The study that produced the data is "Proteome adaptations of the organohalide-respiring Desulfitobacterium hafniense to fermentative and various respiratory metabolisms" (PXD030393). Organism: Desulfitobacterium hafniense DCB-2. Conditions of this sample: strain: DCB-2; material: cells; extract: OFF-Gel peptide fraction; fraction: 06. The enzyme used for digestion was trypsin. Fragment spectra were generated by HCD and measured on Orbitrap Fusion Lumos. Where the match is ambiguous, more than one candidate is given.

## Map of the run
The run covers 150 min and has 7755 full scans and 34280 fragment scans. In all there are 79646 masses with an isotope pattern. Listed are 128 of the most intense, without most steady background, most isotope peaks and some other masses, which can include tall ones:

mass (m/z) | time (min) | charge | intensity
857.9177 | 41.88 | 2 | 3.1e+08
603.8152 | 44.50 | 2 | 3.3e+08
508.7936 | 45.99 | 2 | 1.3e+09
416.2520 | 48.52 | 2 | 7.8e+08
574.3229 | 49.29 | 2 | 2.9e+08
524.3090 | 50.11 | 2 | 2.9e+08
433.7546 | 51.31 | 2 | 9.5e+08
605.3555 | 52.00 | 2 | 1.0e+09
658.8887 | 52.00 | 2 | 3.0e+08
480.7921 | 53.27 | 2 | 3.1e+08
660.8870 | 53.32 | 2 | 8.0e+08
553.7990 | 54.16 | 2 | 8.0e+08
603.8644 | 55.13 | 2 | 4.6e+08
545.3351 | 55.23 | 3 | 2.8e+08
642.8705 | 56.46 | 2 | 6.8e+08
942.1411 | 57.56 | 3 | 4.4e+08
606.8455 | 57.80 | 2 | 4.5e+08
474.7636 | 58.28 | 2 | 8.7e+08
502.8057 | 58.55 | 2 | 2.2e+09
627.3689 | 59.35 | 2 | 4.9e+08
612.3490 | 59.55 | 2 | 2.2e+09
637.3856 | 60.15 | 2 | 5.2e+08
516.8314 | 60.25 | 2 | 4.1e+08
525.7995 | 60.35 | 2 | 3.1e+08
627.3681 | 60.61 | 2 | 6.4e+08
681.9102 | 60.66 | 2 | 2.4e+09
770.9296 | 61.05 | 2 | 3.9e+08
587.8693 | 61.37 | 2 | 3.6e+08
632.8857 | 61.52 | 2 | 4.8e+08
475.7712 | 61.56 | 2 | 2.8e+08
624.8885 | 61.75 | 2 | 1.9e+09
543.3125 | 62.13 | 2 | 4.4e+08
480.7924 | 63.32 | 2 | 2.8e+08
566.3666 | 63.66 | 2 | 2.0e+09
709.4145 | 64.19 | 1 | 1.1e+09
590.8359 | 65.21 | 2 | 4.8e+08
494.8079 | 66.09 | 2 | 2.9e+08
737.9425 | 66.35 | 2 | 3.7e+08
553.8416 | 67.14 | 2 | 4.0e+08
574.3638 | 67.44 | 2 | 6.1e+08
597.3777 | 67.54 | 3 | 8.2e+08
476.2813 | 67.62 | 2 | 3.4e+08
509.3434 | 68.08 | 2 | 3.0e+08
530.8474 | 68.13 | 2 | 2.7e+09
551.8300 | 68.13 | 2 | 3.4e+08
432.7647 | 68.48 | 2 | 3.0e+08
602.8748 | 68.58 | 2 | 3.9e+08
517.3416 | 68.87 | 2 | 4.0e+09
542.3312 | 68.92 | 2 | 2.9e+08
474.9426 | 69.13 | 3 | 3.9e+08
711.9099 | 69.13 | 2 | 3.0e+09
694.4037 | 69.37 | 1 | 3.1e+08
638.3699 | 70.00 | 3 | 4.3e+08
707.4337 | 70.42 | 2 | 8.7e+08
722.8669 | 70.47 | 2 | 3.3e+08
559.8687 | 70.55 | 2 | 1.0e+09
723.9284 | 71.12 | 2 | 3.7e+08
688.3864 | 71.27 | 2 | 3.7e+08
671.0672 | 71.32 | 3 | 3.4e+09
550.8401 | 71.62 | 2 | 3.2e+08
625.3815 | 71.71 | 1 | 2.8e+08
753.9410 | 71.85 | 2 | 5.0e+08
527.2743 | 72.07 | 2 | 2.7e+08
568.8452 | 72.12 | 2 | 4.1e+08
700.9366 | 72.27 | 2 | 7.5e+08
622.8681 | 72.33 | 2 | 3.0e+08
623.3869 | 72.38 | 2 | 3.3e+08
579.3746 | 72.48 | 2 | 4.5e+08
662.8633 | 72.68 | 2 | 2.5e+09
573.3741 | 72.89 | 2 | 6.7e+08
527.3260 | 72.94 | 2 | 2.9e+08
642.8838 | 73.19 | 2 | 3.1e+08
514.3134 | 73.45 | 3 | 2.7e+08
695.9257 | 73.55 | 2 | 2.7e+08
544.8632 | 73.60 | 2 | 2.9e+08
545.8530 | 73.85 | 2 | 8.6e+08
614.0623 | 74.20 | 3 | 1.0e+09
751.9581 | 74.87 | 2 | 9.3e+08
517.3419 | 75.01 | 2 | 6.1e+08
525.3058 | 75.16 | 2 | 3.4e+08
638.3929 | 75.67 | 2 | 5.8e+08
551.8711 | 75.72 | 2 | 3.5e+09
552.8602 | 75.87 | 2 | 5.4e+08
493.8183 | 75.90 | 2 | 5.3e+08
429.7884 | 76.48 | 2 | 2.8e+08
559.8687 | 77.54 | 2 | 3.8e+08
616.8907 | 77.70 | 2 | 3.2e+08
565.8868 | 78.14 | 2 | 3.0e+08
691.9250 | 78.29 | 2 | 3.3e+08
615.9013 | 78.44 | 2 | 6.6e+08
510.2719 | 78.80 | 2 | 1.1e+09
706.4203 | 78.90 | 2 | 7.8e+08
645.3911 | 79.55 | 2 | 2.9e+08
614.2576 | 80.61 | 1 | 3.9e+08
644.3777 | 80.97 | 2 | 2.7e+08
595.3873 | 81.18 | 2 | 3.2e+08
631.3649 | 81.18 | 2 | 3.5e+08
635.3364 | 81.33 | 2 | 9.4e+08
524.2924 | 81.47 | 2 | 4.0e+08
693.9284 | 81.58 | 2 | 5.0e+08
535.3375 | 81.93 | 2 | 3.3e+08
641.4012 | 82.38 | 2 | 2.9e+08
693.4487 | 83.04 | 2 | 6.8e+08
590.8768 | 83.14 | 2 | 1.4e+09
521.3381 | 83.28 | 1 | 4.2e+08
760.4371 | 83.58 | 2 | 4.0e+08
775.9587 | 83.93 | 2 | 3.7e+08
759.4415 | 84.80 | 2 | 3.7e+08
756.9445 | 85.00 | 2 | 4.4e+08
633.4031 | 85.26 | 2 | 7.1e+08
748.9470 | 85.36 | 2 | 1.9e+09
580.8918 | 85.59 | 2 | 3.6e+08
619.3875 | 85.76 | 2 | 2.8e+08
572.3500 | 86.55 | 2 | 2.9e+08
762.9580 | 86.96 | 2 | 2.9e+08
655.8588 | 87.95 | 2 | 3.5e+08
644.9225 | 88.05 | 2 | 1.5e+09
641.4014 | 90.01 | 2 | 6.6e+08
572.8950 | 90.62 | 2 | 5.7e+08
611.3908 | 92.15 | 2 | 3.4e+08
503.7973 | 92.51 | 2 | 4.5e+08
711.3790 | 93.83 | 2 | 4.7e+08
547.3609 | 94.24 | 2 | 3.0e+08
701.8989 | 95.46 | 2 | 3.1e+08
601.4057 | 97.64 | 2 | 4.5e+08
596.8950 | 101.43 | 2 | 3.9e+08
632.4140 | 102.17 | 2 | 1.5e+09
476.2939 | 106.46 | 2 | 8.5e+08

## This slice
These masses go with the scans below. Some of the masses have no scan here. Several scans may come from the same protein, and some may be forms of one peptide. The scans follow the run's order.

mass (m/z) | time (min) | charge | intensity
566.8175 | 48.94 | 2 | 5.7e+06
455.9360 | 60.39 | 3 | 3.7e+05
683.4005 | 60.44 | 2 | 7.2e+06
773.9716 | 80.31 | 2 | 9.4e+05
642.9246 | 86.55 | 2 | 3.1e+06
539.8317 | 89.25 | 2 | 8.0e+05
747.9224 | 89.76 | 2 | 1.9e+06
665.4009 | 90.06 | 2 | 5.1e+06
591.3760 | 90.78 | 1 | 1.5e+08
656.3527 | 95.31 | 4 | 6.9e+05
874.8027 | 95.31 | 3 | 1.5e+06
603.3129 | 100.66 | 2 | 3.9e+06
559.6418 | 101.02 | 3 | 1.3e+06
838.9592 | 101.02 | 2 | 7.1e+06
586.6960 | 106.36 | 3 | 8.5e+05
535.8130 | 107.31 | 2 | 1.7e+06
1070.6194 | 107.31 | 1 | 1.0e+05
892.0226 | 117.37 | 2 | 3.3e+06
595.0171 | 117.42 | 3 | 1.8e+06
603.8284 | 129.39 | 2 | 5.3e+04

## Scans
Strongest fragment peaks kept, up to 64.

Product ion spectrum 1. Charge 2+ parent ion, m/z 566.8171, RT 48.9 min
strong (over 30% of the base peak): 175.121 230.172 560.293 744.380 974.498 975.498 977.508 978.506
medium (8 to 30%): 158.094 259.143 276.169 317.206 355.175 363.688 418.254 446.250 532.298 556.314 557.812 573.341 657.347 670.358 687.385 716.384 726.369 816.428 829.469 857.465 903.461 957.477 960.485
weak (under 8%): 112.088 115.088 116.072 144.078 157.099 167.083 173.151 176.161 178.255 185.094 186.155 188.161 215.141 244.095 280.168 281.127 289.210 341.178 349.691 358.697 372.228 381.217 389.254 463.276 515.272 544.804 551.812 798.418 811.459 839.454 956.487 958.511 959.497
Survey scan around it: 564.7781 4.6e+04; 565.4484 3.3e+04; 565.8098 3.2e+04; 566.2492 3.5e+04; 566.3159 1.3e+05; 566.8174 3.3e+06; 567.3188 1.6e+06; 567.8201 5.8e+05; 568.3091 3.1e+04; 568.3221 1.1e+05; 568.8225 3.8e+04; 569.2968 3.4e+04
Peak annotations:
| m/z | ion |
|---|---|
| 175.121 | y1 |
| 276.169 | y2 |
| 389.254 | y3 |
| 573.341 | y5 |
| 687.385 | y6 |
| 816.428 | y7 |
| 317.206 | b1 |
| 446.250 | b2 |
| 560.293 | b3 |
| 657.347 | b4 |
| 744.380 | b5 |
| 857.465 | b6 |
| 958.511 | b7 |
| 158.094 | y1-NH3 |
| 259.143 | y2-NH3 |
| 372.228 | y3-NH3 |
| 556.314 | y5-NH3 |
| 670.358 | y6-NH3 |
| 798.418 | y7-H2O |
| 726.369 | b5-H2O |
| 839.454 | b6-H2O |
| 289.210 | a1 |
| 418.254 | a2 |
| 532.298 | a3 |
| 716.384 | a5 |
| 829.469 | a6 |
| 557.812 | parent-H2O++ |
| 157.099 | internal-PS-CO |
| 167.083 | internal-PS-H2O |
| 185.094 | internal-PS |
| 215.141 | internal-IT |
| 244.095 | internal-EN |
| 112.088 | imm R-NH3 |
| 230.172 | whole tag |
Putative IDs:
1) [TMT6plex]-SENPSITR, 0.99
From: ATP-dependent Clp protease ATP-binding subunit ClpX (clpX, B8FVI0)

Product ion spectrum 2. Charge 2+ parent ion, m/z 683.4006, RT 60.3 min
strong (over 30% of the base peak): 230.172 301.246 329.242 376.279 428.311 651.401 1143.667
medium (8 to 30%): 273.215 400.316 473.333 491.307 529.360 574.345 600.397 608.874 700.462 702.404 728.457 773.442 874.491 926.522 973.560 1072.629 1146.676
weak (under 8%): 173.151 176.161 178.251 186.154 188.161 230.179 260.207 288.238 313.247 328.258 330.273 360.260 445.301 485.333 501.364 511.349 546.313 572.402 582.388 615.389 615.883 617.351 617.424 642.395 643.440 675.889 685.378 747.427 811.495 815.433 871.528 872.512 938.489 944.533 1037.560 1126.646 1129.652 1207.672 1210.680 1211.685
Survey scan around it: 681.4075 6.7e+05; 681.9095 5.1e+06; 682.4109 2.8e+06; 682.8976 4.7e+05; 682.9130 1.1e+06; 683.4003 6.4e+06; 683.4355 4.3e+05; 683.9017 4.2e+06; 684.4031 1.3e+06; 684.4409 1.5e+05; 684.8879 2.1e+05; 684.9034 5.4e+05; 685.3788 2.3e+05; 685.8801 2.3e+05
Peak annotations:
| m/z | ion |
|---|---|
| 376.279 | y1 |
| 491.307 | y2 |
| 938.489 | y6 |
| 1037.560 | y7 |
| 329.242 | b1 |
| 428.311 | b2 |
| 529.360 | b3 |
| 600.397 | b4 |
| 728.457 | b5 |
| 574.345 | y3-CH4SO |
| 702.404 | y4-CH4SO |
| 773.442 | y5-CH4SO |
| 874.491 | y6-CH4SO |
| 973.560 | y7-CH4SO |
| 511.349 | b3-H2O |
| 582.388 | b4-H2O |
| 811.495 | b6-CH4SO |
| 926.522 | b7-CH4SO |
| 301.246 | a1 |
| 400.316 | a2 |
| 501.364 | a3 |
| 572.402 | a4 |
| 700.462 | a5 |
| 651.401 | parent-CH4SO++ |
| 230.172 | whole tag |
Putative IDs:
1) [TMT6plex]-VVTAQM[Oxidation]DK[TMT6plex], 0.99
From: Acyl-CoA dehydrogenase domain protein (Dhaf_2863, B8FXG7)

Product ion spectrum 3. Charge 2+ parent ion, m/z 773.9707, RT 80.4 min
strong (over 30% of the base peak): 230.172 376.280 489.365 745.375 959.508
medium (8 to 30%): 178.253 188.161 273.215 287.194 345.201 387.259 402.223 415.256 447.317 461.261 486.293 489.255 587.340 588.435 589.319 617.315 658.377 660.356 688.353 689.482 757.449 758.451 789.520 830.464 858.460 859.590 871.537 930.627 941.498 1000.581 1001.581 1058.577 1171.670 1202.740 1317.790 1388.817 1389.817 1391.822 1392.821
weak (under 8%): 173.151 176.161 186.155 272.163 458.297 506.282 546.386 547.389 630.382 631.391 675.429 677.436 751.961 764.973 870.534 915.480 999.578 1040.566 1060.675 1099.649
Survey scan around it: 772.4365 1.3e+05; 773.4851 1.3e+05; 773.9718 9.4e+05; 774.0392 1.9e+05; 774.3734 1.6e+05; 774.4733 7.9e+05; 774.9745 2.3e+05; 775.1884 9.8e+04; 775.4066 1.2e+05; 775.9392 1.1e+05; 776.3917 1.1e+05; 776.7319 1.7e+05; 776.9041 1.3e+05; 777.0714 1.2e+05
Peak annotations:
| m/z | ion |
|---|---|
| 376.280 | y1 |
| 489.365 | y2 |
| 588.435 | y3 |
| 689.482 | y4 |
| 859.590 | y6 |
| 930.627 | y7 |
| 1202.740 | y10 |
| 345.201 | b1 |
| 402.223 | b2 |
| 489.255 | b3 |
| 617.315 | b4 |
| 688.353 | b5 |
| 745.375 | b6 |
| 858.460 | b7 |
| 959.508 | b8 |
| 1058.577 | b9 |
| 1171.670 | b10 |
| 941.498 | b8-H2O |
| 1040.566 | b9-H2O |
| 461.261 | a3 |
| 589.319 | a4 |
| 660.356 | a5 |
| 830.464 | a7 |
| 764.973 | parent-H2O++ |
| 272.163 | internal-GIT |
| 230.172 | whole tag |
Putative IDs:
1) [TMT6plex]-N[Deamidated]GSQAGITVLK[TMT6plex], 0.99
From: Hydantoinase/oxoprolinase (Dhaf_2734, B8FWE8)

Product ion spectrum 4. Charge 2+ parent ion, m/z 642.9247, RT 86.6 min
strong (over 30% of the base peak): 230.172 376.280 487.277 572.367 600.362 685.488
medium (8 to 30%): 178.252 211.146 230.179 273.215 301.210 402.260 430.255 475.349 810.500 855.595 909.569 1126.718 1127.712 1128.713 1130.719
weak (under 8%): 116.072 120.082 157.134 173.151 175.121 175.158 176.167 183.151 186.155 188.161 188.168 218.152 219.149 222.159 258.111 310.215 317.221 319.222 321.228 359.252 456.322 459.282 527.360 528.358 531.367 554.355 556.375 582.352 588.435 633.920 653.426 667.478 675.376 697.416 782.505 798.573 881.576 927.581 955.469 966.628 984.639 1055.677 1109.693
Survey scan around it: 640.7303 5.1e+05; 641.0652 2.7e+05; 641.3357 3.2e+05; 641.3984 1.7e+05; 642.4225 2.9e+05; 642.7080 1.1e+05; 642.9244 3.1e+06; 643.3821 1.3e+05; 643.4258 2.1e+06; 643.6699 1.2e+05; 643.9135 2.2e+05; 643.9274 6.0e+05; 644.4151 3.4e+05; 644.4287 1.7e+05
Peak annotations:
| m/z | ion |
|---|---|
| 376.280 | y1 |
| 475.349 | y2 |
| 588.435 | y3 |
| 685.488 | y4 |
| 798.573 | y5 |
| 855.595 | y6 |
| 984.639 | y7 |
| 301.210 | b1 |
| 430.255 | b2 |
| 487.277 | b3 |
| 600.362 | b4 |
| 697.416 | b5 |
| 810.500 | b6 |
| 909.569 | b7 |
| 359.252 | y1-NH3 |
| 667.478 | y4-H2O |
| 966.628 | y7-H2O |
| 582.352 | b4-H2O |
| 273.215 | a1 |
| 402.260 | a2 |
| 459.282 | a3 |
| 572.367 | a4 |
| 782.505 | a6 |
| 881.576 | a7 |
| 633.920 | parent-H2O++ |
| 183.151 | internal-IP-CO |
| 211.146 | internal-IP |
| 310.215 | internal-PLV |
| 230.172 | whole tag |
Putative IDs:
1) [TMT6plex]-AEGIPLVK[TMT6plex], 0.99
From: Carbamoyl phosphate synthase large chain (carB, B8FT10)

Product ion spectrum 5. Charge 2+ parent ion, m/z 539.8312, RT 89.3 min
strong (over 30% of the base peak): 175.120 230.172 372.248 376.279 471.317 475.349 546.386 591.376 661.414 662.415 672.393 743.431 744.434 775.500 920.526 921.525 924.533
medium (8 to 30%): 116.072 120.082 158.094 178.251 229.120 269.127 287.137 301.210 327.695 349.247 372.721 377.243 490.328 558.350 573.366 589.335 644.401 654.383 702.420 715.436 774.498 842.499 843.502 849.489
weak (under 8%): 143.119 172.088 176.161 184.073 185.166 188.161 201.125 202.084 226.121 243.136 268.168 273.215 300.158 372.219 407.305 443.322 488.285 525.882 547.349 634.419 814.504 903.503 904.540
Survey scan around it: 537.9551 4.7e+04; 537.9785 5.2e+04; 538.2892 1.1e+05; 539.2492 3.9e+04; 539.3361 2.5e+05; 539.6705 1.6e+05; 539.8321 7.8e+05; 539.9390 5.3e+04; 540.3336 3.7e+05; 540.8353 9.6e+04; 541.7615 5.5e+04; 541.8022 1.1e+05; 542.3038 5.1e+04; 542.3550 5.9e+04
Peak annotations:
| m/z | ion |
|---|---|
| 175.120 | y1 |
| 488.285 | y4 |
| 589.335 | y5 |
| 702.420 | y6 |
| 377.243 | b1 |
| 490.328 | b2 |
| 591.376 | b3 |
| 662.415 | b4 |
| 775.500 | b5 |
| 904.540 | b6 |
| 158.094 | y1-NH3 |
| 287.137 | y2-NH3 |
| 573.366 | b3-H2O |
| 644.401 | b4-H2O |
| 349.247 | a1 |
| 634.419 | a4 |
| 120.082 | imm F |
| 230.172 | whole tag |
Putative IDs:
1) [TMT6plex]-FLTAIER, 0.99
From: Carbamoyl phosphate synthase large chain (carB, B8FT10)

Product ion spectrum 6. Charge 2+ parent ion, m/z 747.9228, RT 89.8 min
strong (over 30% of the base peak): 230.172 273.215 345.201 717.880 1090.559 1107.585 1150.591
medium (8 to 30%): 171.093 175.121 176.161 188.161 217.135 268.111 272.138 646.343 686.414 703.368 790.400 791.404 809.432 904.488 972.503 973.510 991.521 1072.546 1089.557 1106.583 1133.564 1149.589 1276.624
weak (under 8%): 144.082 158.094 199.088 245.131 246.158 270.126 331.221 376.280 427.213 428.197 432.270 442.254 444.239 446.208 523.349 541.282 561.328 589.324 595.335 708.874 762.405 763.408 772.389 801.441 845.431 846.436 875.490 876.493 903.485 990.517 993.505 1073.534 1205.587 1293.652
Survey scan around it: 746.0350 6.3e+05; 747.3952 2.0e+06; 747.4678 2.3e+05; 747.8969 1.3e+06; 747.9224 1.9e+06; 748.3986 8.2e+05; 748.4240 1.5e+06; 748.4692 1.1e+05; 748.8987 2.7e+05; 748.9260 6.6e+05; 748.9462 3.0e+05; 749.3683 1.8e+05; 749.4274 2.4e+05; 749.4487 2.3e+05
Peak annotations:
| m/z | ion |
|---|---|
| 376.280 | y1 |
| 523.349 | y2 |
| 686.414 | y3 |
| 801.441 | y4 |
| 331.221 | b1 |
| 432.270 | b2 |
| 595.335 | b3 |
| 809.432 | b5 |
| 972.503 | b6 |
| 230.172 | whole tag |
| 973.510 | b6 isotope |
Putative IDs:
1) [TMT6plex]-TTYVDYFK[TMT6plex], 0.90
From: GerMN domain-containing protein (Dhaf_0896, B8FY72)

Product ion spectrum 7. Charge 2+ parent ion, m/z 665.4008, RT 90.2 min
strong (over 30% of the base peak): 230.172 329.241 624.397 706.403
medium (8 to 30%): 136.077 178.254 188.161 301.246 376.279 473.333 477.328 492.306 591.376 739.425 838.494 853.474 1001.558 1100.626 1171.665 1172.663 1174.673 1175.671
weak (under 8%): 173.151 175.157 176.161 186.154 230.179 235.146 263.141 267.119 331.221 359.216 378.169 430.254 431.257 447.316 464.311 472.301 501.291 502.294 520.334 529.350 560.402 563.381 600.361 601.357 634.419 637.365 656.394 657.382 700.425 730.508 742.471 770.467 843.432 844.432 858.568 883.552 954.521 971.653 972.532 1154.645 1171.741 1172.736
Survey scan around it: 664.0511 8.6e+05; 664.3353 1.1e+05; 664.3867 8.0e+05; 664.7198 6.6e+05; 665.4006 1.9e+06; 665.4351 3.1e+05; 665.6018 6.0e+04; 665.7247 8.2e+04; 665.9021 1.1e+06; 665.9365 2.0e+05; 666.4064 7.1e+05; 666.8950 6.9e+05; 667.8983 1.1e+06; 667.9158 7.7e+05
Peak annotations:
| m/z | ion |
|---|---|
| 376.279 | y1 |
| 477.328 | y2 |
| 624.397 | y3 |
| 739.425 | y4 |
| 838.494 | y5 |
| 1001.558 | y6 |
| 329.241 | b1 |
| 492.306 | b2 |
| 591.376 | b3 |
| 706.403 | b4 |
| 853.474 | b5 |
| 954.521 | b6 |
| 301.246 | a1 |
| 464.311 | a2 |
| 563.381 | a3 |
| 656.394 | parent-H2O++ |
| 235.146 | internal-YV-CO |
| 263.141 | internal-YV |
| 378.169 | internal-YVD |
| 136.077 | imm Y |
| 230.172 | whole tag |
Putative IDs:
1) [TMT6plex]-VYVDFTK[TMT6plex], 0.99
From: GerMN domain-containing protein (Dhaf_0896, B8FY72)

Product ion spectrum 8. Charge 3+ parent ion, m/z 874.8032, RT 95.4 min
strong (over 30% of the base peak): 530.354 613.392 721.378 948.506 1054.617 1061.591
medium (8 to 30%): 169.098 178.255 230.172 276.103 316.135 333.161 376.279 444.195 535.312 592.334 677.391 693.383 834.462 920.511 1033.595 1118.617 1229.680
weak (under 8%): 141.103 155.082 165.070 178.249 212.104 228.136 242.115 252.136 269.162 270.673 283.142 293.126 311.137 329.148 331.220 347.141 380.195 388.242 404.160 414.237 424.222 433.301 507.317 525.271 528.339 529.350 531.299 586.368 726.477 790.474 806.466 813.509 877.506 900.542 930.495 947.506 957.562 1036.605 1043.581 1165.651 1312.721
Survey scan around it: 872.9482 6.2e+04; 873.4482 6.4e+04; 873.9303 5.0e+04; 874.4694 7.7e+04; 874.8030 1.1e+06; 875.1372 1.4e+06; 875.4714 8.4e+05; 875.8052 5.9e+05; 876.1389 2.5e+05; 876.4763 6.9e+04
Peak annotations:
| m/z | ion |
|---|---|
| 376.279 | y1 |
| 433.301 | y2 |
| 530.354 | y3 |
| 677.391 | y4 |
| 790.474 | y5 |
| 877.506 | y6 |
| 1118.617 | y9 |
| 331.220 | b1 |
| 388.242 | b2 |
| 535.312 | b3 |
| 592.334 | b4 |
| 721.378 | b5 |
| 834.462 | b6 |
| 948.506 | b7 |
| 1061.591 | b8 |
| 1229.680 | b10 |
| 613.392 | y4-CH4SO |
| 726.477 | y5-CH4SO |
| 813.509 | y6-CH4SO |
| 900.542 | y7-CH4SO |
| 947.506 | y7-NH3 |
| 957.562 | y8-CH4SO |
| 1054.617 | y9-CH4SO |
| 930.495 | b7-H2O |
| 1043.581 | b8-H2O |
| 1312.721 | b11-CH4SO |
| 507.317 | a3 |
| 693.383 | a5 |
| 806.466 | a6 |
| 920.511 | a7 |
| 1033.595 | a8 |
| 141.103 | internal-PA-CO |
| 155.082 | internal-PG |
| 169.098 | internal-PA |
| 228.136 | internal-IN |
| 242.115 | internal-PGS |
| 276.103 | internal-M[Oxidation]Q |
| 283.142 | internal-QPG |
| 316.135 | internal-PAM[Oxidation] |
| 329.148 | internal-PGSS |
| 347.141 | internal-AM[Oxidation]Q |
| 444.195 | internal-PAM[Oxidation]Q |
| 230.172 | whole tag |
Putative IDs:
1) [TMT6plex]-TGFGEINLPAM[Oxidation]QPGSSIM[Oxidation]PGK[TMT6plex], 0.99
From: Aspartate ammonia-lyase (Dhaf_4355, B8FVF8)

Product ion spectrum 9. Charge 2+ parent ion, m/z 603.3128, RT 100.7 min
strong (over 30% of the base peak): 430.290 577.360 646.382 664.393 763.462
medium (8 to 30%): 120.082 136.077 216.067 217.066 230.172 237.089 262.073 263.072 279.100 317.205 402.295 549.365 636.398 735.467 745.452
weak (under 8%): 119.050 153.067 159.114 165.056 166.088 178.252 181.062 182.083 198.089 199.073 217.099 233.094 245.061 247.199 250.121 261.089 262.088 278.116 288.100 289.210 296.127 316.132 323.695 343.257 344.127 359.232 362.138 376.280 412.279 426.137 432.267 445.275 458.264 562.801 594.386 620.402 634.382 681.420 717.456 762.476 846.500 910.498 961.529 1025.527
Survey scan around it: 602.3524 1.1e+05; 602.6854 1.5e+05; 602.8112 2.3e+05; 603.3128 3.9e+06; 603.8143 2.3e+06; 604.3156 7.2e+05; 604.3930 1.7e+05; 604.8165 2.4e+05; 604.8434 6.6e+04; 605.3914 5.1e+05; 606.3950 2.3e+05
Peak annotations:
| m/z | ion |
|---|---|
| 182.083 | y1 |
| 296.127 | y2 |
| 317.205 | b1 |
| 430.290 | b2 |
| 577.360 | b3 |
| 664.393 | b4 |
| 763.462 | b5 |
| 910.498 | b6 |
| 278.116 | y2-H2O |
| 279.100 | y2-NH3 |
| 426.137 | y3-NH3 |
| 412.279 | b2-H2O |
| 646.382 | b4-H2O |
| 745.452 | b5-H2O |
| 846.500 | b6-CH4SO |
| 289.210 | a1 |
| 402.295 | a2 |
| 549.365 | a3 |
| 636.398 | a4 |
| 735.467 | a5 |
| 262.088 | internal-M[Oxidation]N |
| 120.082 | imm F |
| 136.077 | imm Y |
| 230.172 | whole tag |
Putative IDs:
1) [TMT6plex]-SIFSVM[Oxidation]NY, 0.99
From: Phosphoenolpyruvate carboxykinase (ATP) (pckA, B8FZX0)

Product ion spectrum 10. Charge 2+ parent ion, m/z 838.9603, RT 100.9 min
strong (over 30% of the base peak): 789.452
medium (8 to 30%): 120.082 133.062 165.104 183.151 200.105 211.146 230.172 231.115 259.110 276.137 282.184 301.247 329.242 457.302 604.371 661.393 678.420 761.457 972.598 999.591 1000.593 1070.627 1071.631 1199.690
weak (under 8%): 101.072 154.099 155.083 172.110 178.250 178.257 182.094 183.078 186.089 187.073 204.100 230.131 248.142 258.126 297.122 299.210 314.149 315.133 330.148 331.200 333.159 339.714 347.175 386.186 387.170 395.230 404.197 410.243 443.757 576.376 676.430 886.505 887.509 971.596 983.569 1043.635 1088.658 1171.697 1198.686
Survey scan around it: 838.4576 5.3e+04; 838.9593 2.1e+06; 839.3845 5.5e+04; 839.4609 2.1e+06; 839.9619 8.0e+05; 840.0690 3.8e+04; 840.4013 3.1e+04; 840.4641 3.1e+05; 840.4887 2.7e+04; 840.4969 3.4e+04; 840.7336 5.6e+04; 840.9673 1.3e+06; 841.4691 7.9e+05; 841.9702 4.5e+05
Peak annotations:
| m/z | ion |
|---|---|
| 133.062 | y1 |
| 204.100 | y2 |
| 329.242 | b1 |
| 457.302 | b2 |
| 604.371 | b3 |
| 661.393 | b4 |
| 789.452 | b5 |
| 886.505 | b6 |
| 999.591 | b7 |
| 1070.627 | b8 |
| 1198.686 | b9 |
| 186.089 | y2-H2O |
| 187.073 | y2-NH3 |
| 314.149 | y3-H2O |
| 315.133 | y3-NH3 |
| 301.247 | a1 |
| 576.376 | a3 |
| 761.457 | a5 |
| 971.596 | a7 |
| 172.110 | internal-AQ-CO |
| 183.151 | internal-PI-CO |
| 200.105 | internal-AQ |
| 211.146 | internal-PI |
| 248.142 | internal-QF-CO |
| 276.137 | internal-QF |
| 282.184 | internal-PIA |
| 333.159 | internal-QFG |
| 347.175 | internal-AQF |
| 404.197 | internal-QFQ |
| 410.243 | internal-QPIA |
| 101.072 | imm Q |
| 120.082 | imm F |
| 230.172 | whole tag |
Putative IDs:
1) [TMT6plex]-VQFGQPIAQFQAN, 0.99
From: Acyl-CoA dehydrogenase domain protein (Dhaf_2863, B8FXG7)

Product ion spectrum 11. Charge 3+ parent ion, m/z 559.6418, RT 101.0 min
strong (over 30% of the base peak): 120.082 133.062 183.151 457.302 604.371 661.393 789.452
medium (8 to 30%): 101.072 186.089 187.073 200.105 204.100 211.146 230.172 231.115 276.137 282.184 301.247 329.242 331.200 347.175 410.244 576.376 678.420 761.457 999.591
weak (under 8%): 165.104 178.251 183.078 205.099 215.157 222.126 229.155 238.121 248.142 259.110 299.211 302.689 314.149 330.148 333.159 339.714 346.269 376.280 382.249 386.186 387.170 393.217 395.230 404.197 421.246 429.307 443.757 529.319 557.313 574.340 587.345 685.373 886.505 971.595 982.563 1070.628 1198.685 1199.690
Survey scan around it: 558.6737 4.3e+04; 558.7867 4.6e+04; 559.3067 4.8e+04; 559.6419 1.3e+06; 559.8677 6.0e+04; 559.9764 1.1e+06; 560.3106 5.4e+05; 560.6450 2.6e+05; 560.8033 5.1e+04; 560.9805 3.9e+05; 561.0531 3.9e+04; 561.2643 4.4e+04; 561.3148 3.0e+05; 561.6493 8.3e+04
Same neutral mass as scan 10, at another charge and at about the same time. Shared peaks include scan 10's b4, b5, b6, b7, b8, b9, y1 and y2.
Peak annotations:
| m/z | ion |
|---|---|
| 133.062 | y1 |
| 204.100 | y2 |
| 329.242 | b1 |
| 457.302 | b2 |
| 604.371 | b3 |
| 661.393 | b4 |
| 789.452 | b5 |
| 886.505 | b6 |
| 999.591 | b7 |
| 1070.628 | b8 |
| 1198.685 | b9 |
| 186.089 | y2-H2O |
| 187.073 | y2-NH3 |
| 314.149 | y3-H2O |
| 587.345 | b3-NH3 |
| 982.563 | b7-NH3 |
| 301.247 | a1 |
| 429.307 | a2 |
| 576.376 | a3 |
| 761.457 | a5 |
| 971.595 | a7 |
| 183.151 | internal-PI-CO |
| 200.105 | internal-AQ |
| 205.099 | internal-FG |
| 211.146 | internal-PI |
| 248.142 | internal-QF-CO |
| 276.137 | internal-QF |
| 282.184 | internal-PIA |
| 333.159 | internal-QFG |
| 347.175 | internal-AQF |
| 404.197 | internal-QFQ |
| 410.244 | internal-QPIA |
| 557.313 | internal-PIAQF |
| 685.373 | internal-PIAQFQ |
| 101.072 | imm Q |
| 120.082 | imm F |
| 230.172 | whole tag |
| 1199.690 | b9 isotope |
Putative IDs:
1) [TMT6plex]-VQFGQPIAQFQAN, 0.99
From: Acyl-CoA dehydrogenase domain protein (Dhaf_2863, B8FXG7)

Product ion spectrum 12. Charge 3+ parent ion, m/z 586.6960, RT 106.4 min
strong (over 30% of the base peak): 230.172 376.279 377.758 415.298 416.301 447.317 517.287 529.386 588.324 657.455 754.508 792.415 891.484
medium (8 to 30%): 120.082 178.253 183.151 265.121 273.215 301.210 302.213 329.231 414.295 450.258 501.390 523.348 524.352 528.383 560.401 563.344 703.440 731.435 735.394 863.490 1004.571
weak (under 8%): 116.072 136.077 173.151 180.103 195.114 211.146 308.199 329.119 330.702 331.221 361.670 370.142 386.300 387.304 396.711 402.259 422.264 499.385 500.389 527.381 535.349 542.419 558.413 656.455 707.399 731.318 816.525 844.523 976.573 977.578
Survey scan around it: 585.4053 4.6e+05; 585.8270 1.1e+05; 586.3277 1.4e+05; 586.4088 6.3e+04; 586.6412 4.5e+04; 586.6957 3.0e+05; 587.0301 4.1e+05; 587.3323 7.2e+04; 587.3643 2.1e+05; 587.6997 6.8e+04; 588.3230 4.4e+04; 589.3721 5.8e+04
Peak annotations:
| m/z | ion |
|---|---|
| 376.279 | y1 |
| 447.317 | y2 |
| 560.401 | y3 |
| 657.455 | y4 |
| 329.231 | y4++ |
| 754.508 | y5 |
| 377.758 | y5++ |
| 331.221 | b1 |
| 402.259 | b2 |
| 517.287 | b3 |
| 588.324 | b4 |
| 735.394 | b5 |
| 792.415 | b6 |
| 891.484 | b7 |
| 1004.571 | b8 |
| 707.399 | a5 |
| 863.490 | a7 |
| 976.573 | a8 |
| 183.151 | internal-LP-CO |
| 195.114 | internal-PP |
| 211.146 | internal-LP |
| 308.199 | internal-LPP |
| 120.082 | imm F |
| 230.172 | whole tag |
| 977.578 | a8 isotope |
Putative IDs:
1) [TMT6plex]-TADAFGVLPPIAK[TMT6plex], 0.99
From: Phosphoenolpyruvate carboxykinase (ATP) (pckA, B8FZX0)

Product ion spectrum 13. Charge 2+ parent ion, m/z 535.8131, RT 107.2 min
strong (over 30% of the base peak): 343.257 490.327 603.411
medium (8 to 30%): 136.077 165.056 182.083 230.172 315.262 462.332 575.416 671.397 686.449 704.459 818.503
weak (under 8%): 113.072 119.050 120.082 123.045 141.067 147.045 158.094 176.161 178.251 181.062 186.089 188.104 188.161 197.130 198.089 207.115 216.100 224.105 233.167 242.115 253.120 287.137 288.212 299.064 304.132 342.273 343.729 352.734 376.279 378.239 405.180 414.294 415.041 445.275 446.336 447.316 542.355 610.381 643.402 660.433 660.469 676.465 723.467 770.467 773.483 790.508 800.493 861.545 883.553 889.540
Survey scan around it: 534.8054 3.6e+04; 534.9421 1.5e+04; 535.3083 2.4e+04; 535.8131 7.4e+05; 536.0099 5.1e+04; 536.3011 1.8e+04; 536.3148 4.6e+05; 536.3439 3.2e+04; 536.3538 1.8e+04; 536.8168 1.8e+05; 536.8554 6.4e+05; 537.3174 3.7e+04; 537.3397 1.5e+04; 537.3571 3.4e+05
Peak annotations:
| m/z | ion |
|---|---|
| 182.083 | y1 |
| 253.120 | y2 |
| 343.257 | b1 |
| 490.327 | b2 |
| 603.411 | b3 |
| 704.459 | b4 |
| 818.503 | b5 |
| 889.540 | b6 |
| 686.449 | b4-H2O |
| 800.493 | b5-H2O |
| 315.262 | a1 |
| 462.332 | a2 |
| 575.416 | a3 |
| 676.465 | a4 |
| 790.508 | a5 |
| 861.545 | a6 |
| 158.094 | internal-NA-CO |
| 186.089 | internal-NA |
| 188.104 | internal-TN-CO |
| 198.089 | internal-TN-H2O |
| 216.100 | internal-TN |
| 287.137 | internal-TNA |
| 120.082 | imm F |
| 136.077 | imm Y |
| 230.172 | whole tag |
Putative IDs:
1) [TMT6plex]-IFITNAY, 0.99
From: Acyl-CoA dehydrogenase domain protein (Dhaf_2863, B8FXG7)

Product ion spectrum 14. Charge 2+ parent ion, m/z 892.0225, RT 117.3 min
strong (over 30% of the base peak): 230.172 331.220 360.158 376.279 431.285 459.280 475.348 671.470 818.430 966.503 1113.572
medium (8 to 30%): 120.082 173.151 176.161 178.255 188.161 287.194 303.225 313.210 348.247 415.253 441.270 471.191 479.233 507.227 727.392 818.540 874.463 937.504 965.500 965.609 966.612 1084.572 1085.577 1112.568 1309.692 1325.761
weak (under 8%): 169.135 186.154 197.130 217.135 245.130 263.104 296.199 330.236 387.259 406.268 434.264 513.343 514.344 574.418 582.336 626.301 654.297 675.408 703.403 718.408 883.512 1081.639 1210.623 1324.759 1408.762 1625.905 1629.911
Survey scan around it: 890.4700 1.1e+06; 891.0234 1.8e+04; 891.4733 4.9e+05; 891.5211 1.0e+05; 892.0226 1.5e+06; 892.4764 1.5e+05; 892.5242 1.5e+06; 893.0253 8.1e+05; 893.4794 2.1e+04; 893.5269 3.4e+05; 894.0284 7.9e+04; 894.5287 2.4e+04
Peak annotations:
| m/z | ion |
|---|---|
| 376.279 | y1 |
| 475.348 | y2 |
| 574.418 | y3 |
| 671.470 | y4 |
| 818.540 | y5 |
| 965.609 | y6 |
| 1324.759 | y9 |
| 331.220 | b1 |
| 459.280 | b2 |
| 703.403 | b4 |
| 818.430 | b5 |
| 965.500 | b6 |
| 1112.568 | b7 |
| 441.270 | b2-H2O |
| 303.225 | a1 |
| 431.285 | a2 |
| 675.408 | a4 |
| 937.504 | a6 |
| 1084.572 | a7 |
| 883.512 | parent-NH3++ |
| 169.135 | internal-PV-CO |
| 197.130 | internal-PV |
| 217.135 | internal-PF-CO |
| 245.130 | internal-PF |
| 263.104 | internal-FD |
| 296.199 | internal-PVV |
| 360.158 | internal-PFD |
| 507.227 | internal-PFDF |
| 654.297 | internal-PFDFF |
| 120.082 | imm F |
| 230.172 | whole tag |
| 966.503 | b6 isotope |
| 966.612 | y6 isotope |
Putative IDs:
1) [TMT6plex]-TQPFDFFPVVK[TMT6plex], 0.99
From: Hydantoinase/oxoprolinase (Dhaf_2734, B8FWE8)

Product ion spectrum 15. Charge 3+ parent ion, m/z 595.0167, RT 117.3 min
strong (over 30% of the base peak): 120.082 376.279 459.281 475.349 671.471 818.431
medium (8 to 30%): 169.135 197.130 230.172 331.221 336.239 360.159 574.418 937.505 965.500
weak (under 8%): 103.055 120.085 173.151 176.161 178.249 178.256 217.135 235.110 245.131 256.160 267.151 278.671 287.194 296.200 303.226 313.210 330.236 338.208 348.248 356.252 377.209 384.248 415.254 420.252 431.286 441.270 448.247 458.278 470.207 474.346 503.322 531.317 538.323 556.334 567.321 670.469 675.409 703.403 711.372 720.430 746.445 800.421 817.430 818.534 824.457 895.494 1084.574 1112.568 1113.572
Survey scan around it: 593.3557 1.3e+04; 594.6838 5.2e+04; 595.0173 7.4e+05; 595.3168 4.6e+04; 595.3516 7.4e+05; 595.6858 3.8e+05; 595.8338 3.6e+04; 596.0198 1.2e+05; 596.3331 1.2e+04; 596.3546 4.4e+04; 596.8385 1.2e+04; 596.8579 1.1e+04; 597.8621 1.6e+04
Same neutral mass as scan 14, at another charge and at about the same time. The peaks in common include that scan's b5, b6, b7, y1, y2, y3, y4 and y5.
Peak annotations:
| m/z | ion |
|---|---|
| 376.279 | y1 |
| 475.349 | y2 |
| 574.418 | y3 |
| 671.471 | y4 |
| 336.239 | y4++ |
| 818.534 | y5 |
| 331.221 | b1 |
| 459.281 | b2 |
| 556.334 | b3 |
| 703.403 | b4 |
| 818.431 | b5 |
| 965.500 | b6 |
| 1112.568 | b7 |
| 441.270 | b2-H2O |
| 538.323 | b3-H2O |
| 800.421 | b5-H2O |
| 303.226 | a1 |
| 431.286 | a2 |
| 675.409 | a4 |
| 937.505 | a6 |
| 1084.574 | a7 |
| 169.135 | internal-PV-CO |
| 197.130 | internal-PV |
| 217.135 | internal-PF-CO |
| 245.131 | internal-PF |
| 296.200 | internal-PVV |
| 360.159 | internal-PFD |
| 120.082 | imm F |
| 230.172 | whole tag |
| 1113.572 | b7 isotope |
Putative IDs:
1) [TMT6plex]-TQPFDFFPVVK[TMT6plex], 0.99
From: Hydantoinase/oxoprolinase (Dhaf_2734, B8FWE8)

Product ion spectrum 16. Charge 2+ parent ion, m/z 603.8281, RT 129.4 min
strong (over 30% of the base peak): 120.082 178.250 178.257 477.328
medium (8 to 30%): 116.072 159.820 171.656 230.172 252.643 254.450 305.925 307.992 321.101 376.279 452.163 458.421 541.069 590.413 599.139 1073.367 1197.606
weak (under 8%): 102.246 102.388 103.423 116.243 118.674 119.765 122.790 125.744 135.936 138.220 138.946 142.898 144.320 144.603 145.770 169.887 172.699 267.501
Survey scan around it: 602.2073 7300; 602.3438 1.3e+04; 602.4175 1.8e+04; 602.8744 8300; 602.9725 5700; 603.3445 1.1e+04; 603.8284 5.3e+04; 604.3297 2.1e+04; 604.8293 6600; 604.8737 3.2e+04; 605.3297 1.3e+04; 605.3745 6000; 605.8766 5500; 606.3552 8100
Peak annotations: none made
Putative IDs: unknown

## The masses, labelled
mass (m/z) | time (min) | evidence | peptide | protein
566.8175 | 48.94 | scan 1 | [TMT6plex]-SENPSITR | clpX
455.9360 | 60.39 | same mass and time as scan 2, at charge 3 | [TMT6plex]-VVTAQM[Oxidation]DK[TMT6plex] | Acyl-CoA dehydrogenase domain protein (B8FXG7)
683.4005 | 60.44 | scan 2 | [TMT6plex]-VVTAQM[Oxidation]DK[TMT6plex] | Acyl-CoA dehydrogenase domain protein (B8FXG7)
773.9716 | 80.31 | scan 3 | [TMT6plex]-N[Deamidated]GSQAGITVLK[TMT6plex] | Hydantoinase/oxoprolinase (B8FWE8)
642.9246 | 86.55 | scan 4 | [TMT6plex]-AEGIPLVK[TMT6plex] | carB
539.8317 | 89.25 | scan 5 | [TMT6plex]-FLTAIER | carB
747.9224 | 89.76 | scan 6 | [TMT6plex]-TTYVDYFK[TMT6plex] | GerMN domain-containing protein (B8FY72)
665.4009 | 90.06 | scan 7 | [TMT6plex]-VYVDFTK[TMT6plex] | GerMN domain-containing protein (B8FY72)
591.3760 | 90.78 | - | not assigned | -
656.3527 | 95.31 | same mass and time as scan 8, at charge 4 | [TMT6plex]-TGFGEINLPAM[Oxidation]QPGSSIM[Oxidation]PGK[TMT6plex] | Aspartate ammonia-lyase (B8FVF8)
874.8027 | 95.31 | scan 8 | [TMT6plex]-TGFGEINLPAM[Oxidation]QPGSSIM[Oxidation]PGK[TMT6plex] | Aspartate ammonia-lyase (B8FVF8)
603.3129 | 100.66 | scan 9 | [TMT6plex]-SIFSVM[Oxidation]NY | pckA
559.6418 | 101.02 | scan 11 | [TMT6plex]-VQFGQPIAQFQAN | Acyl-CoA dehydrogenase domain protein (B8FXG7)
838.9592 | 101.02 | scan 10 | [TMT6plex]-VQFGQPIAQFQAN | Acyl-CoA dehydrogenase domain protein (B8FXG7)
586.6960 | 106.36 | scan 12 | [TMT6plex]-TADAFGVLPPIAK[TMT6plex] | pckA
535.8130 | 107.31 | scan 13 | [TMT6plex]-IFITNAY | Acyl-CoA dehydrogenase domain protein (B8FXG7)
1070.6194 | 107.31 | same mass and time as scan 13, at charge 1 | [TMT6plex]-IFITNAY | Acyl-CoA dehydrogenase domain protein (B8FXG7)
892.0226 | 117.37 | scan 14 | [TMT6plex]-TQPFDFFPVVK[TMT6plex] | Hydantoinase/oxoprolinase (B8FWE8)
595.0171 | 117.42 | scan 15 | [TMT6plex]-TQPFDFFPVVK[TMT6plex] | Hydantoinase/oxoprolinase (B8FWE8)
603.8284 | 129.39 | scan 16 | not assigned | -

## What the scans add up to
- Scans 2, 10, 11 and 13: 3 peptides of Acyl-CoA dehydrogenase domain protein (Dhaf_2863, B8FXG7). These scans cover residues 155-161, 167-174 and 269-281 of its 380 residues.
- Scans 3, 14 and 15: 2 peptides of Hydantoinase/oxoprolinase (Dhaf_2734, B8FWE8). These scans cover residues 207-217 and 524-534 of its 559 residues.
- Scans 4 and 5: 2 peptides of Carbamoyl phosphate synthase large chain (carB, B8FT10). These scans cover residues 464-470 and 954-961 of its 1065 residues.
- Scans 6 and 7: 2 peptides of GerMN domain-containing protein (Dhaf_0896, B8FY72). These scans cover residues 72-79 and 285-291 of its 356 residues.
- Scans 9 and 12: 2 peptides of Phosphoenolpyruvate carboxykinase (ATP) (pckA, B8FZX0). These scans cover residues 185-192 and 332-344 of its 513 residues.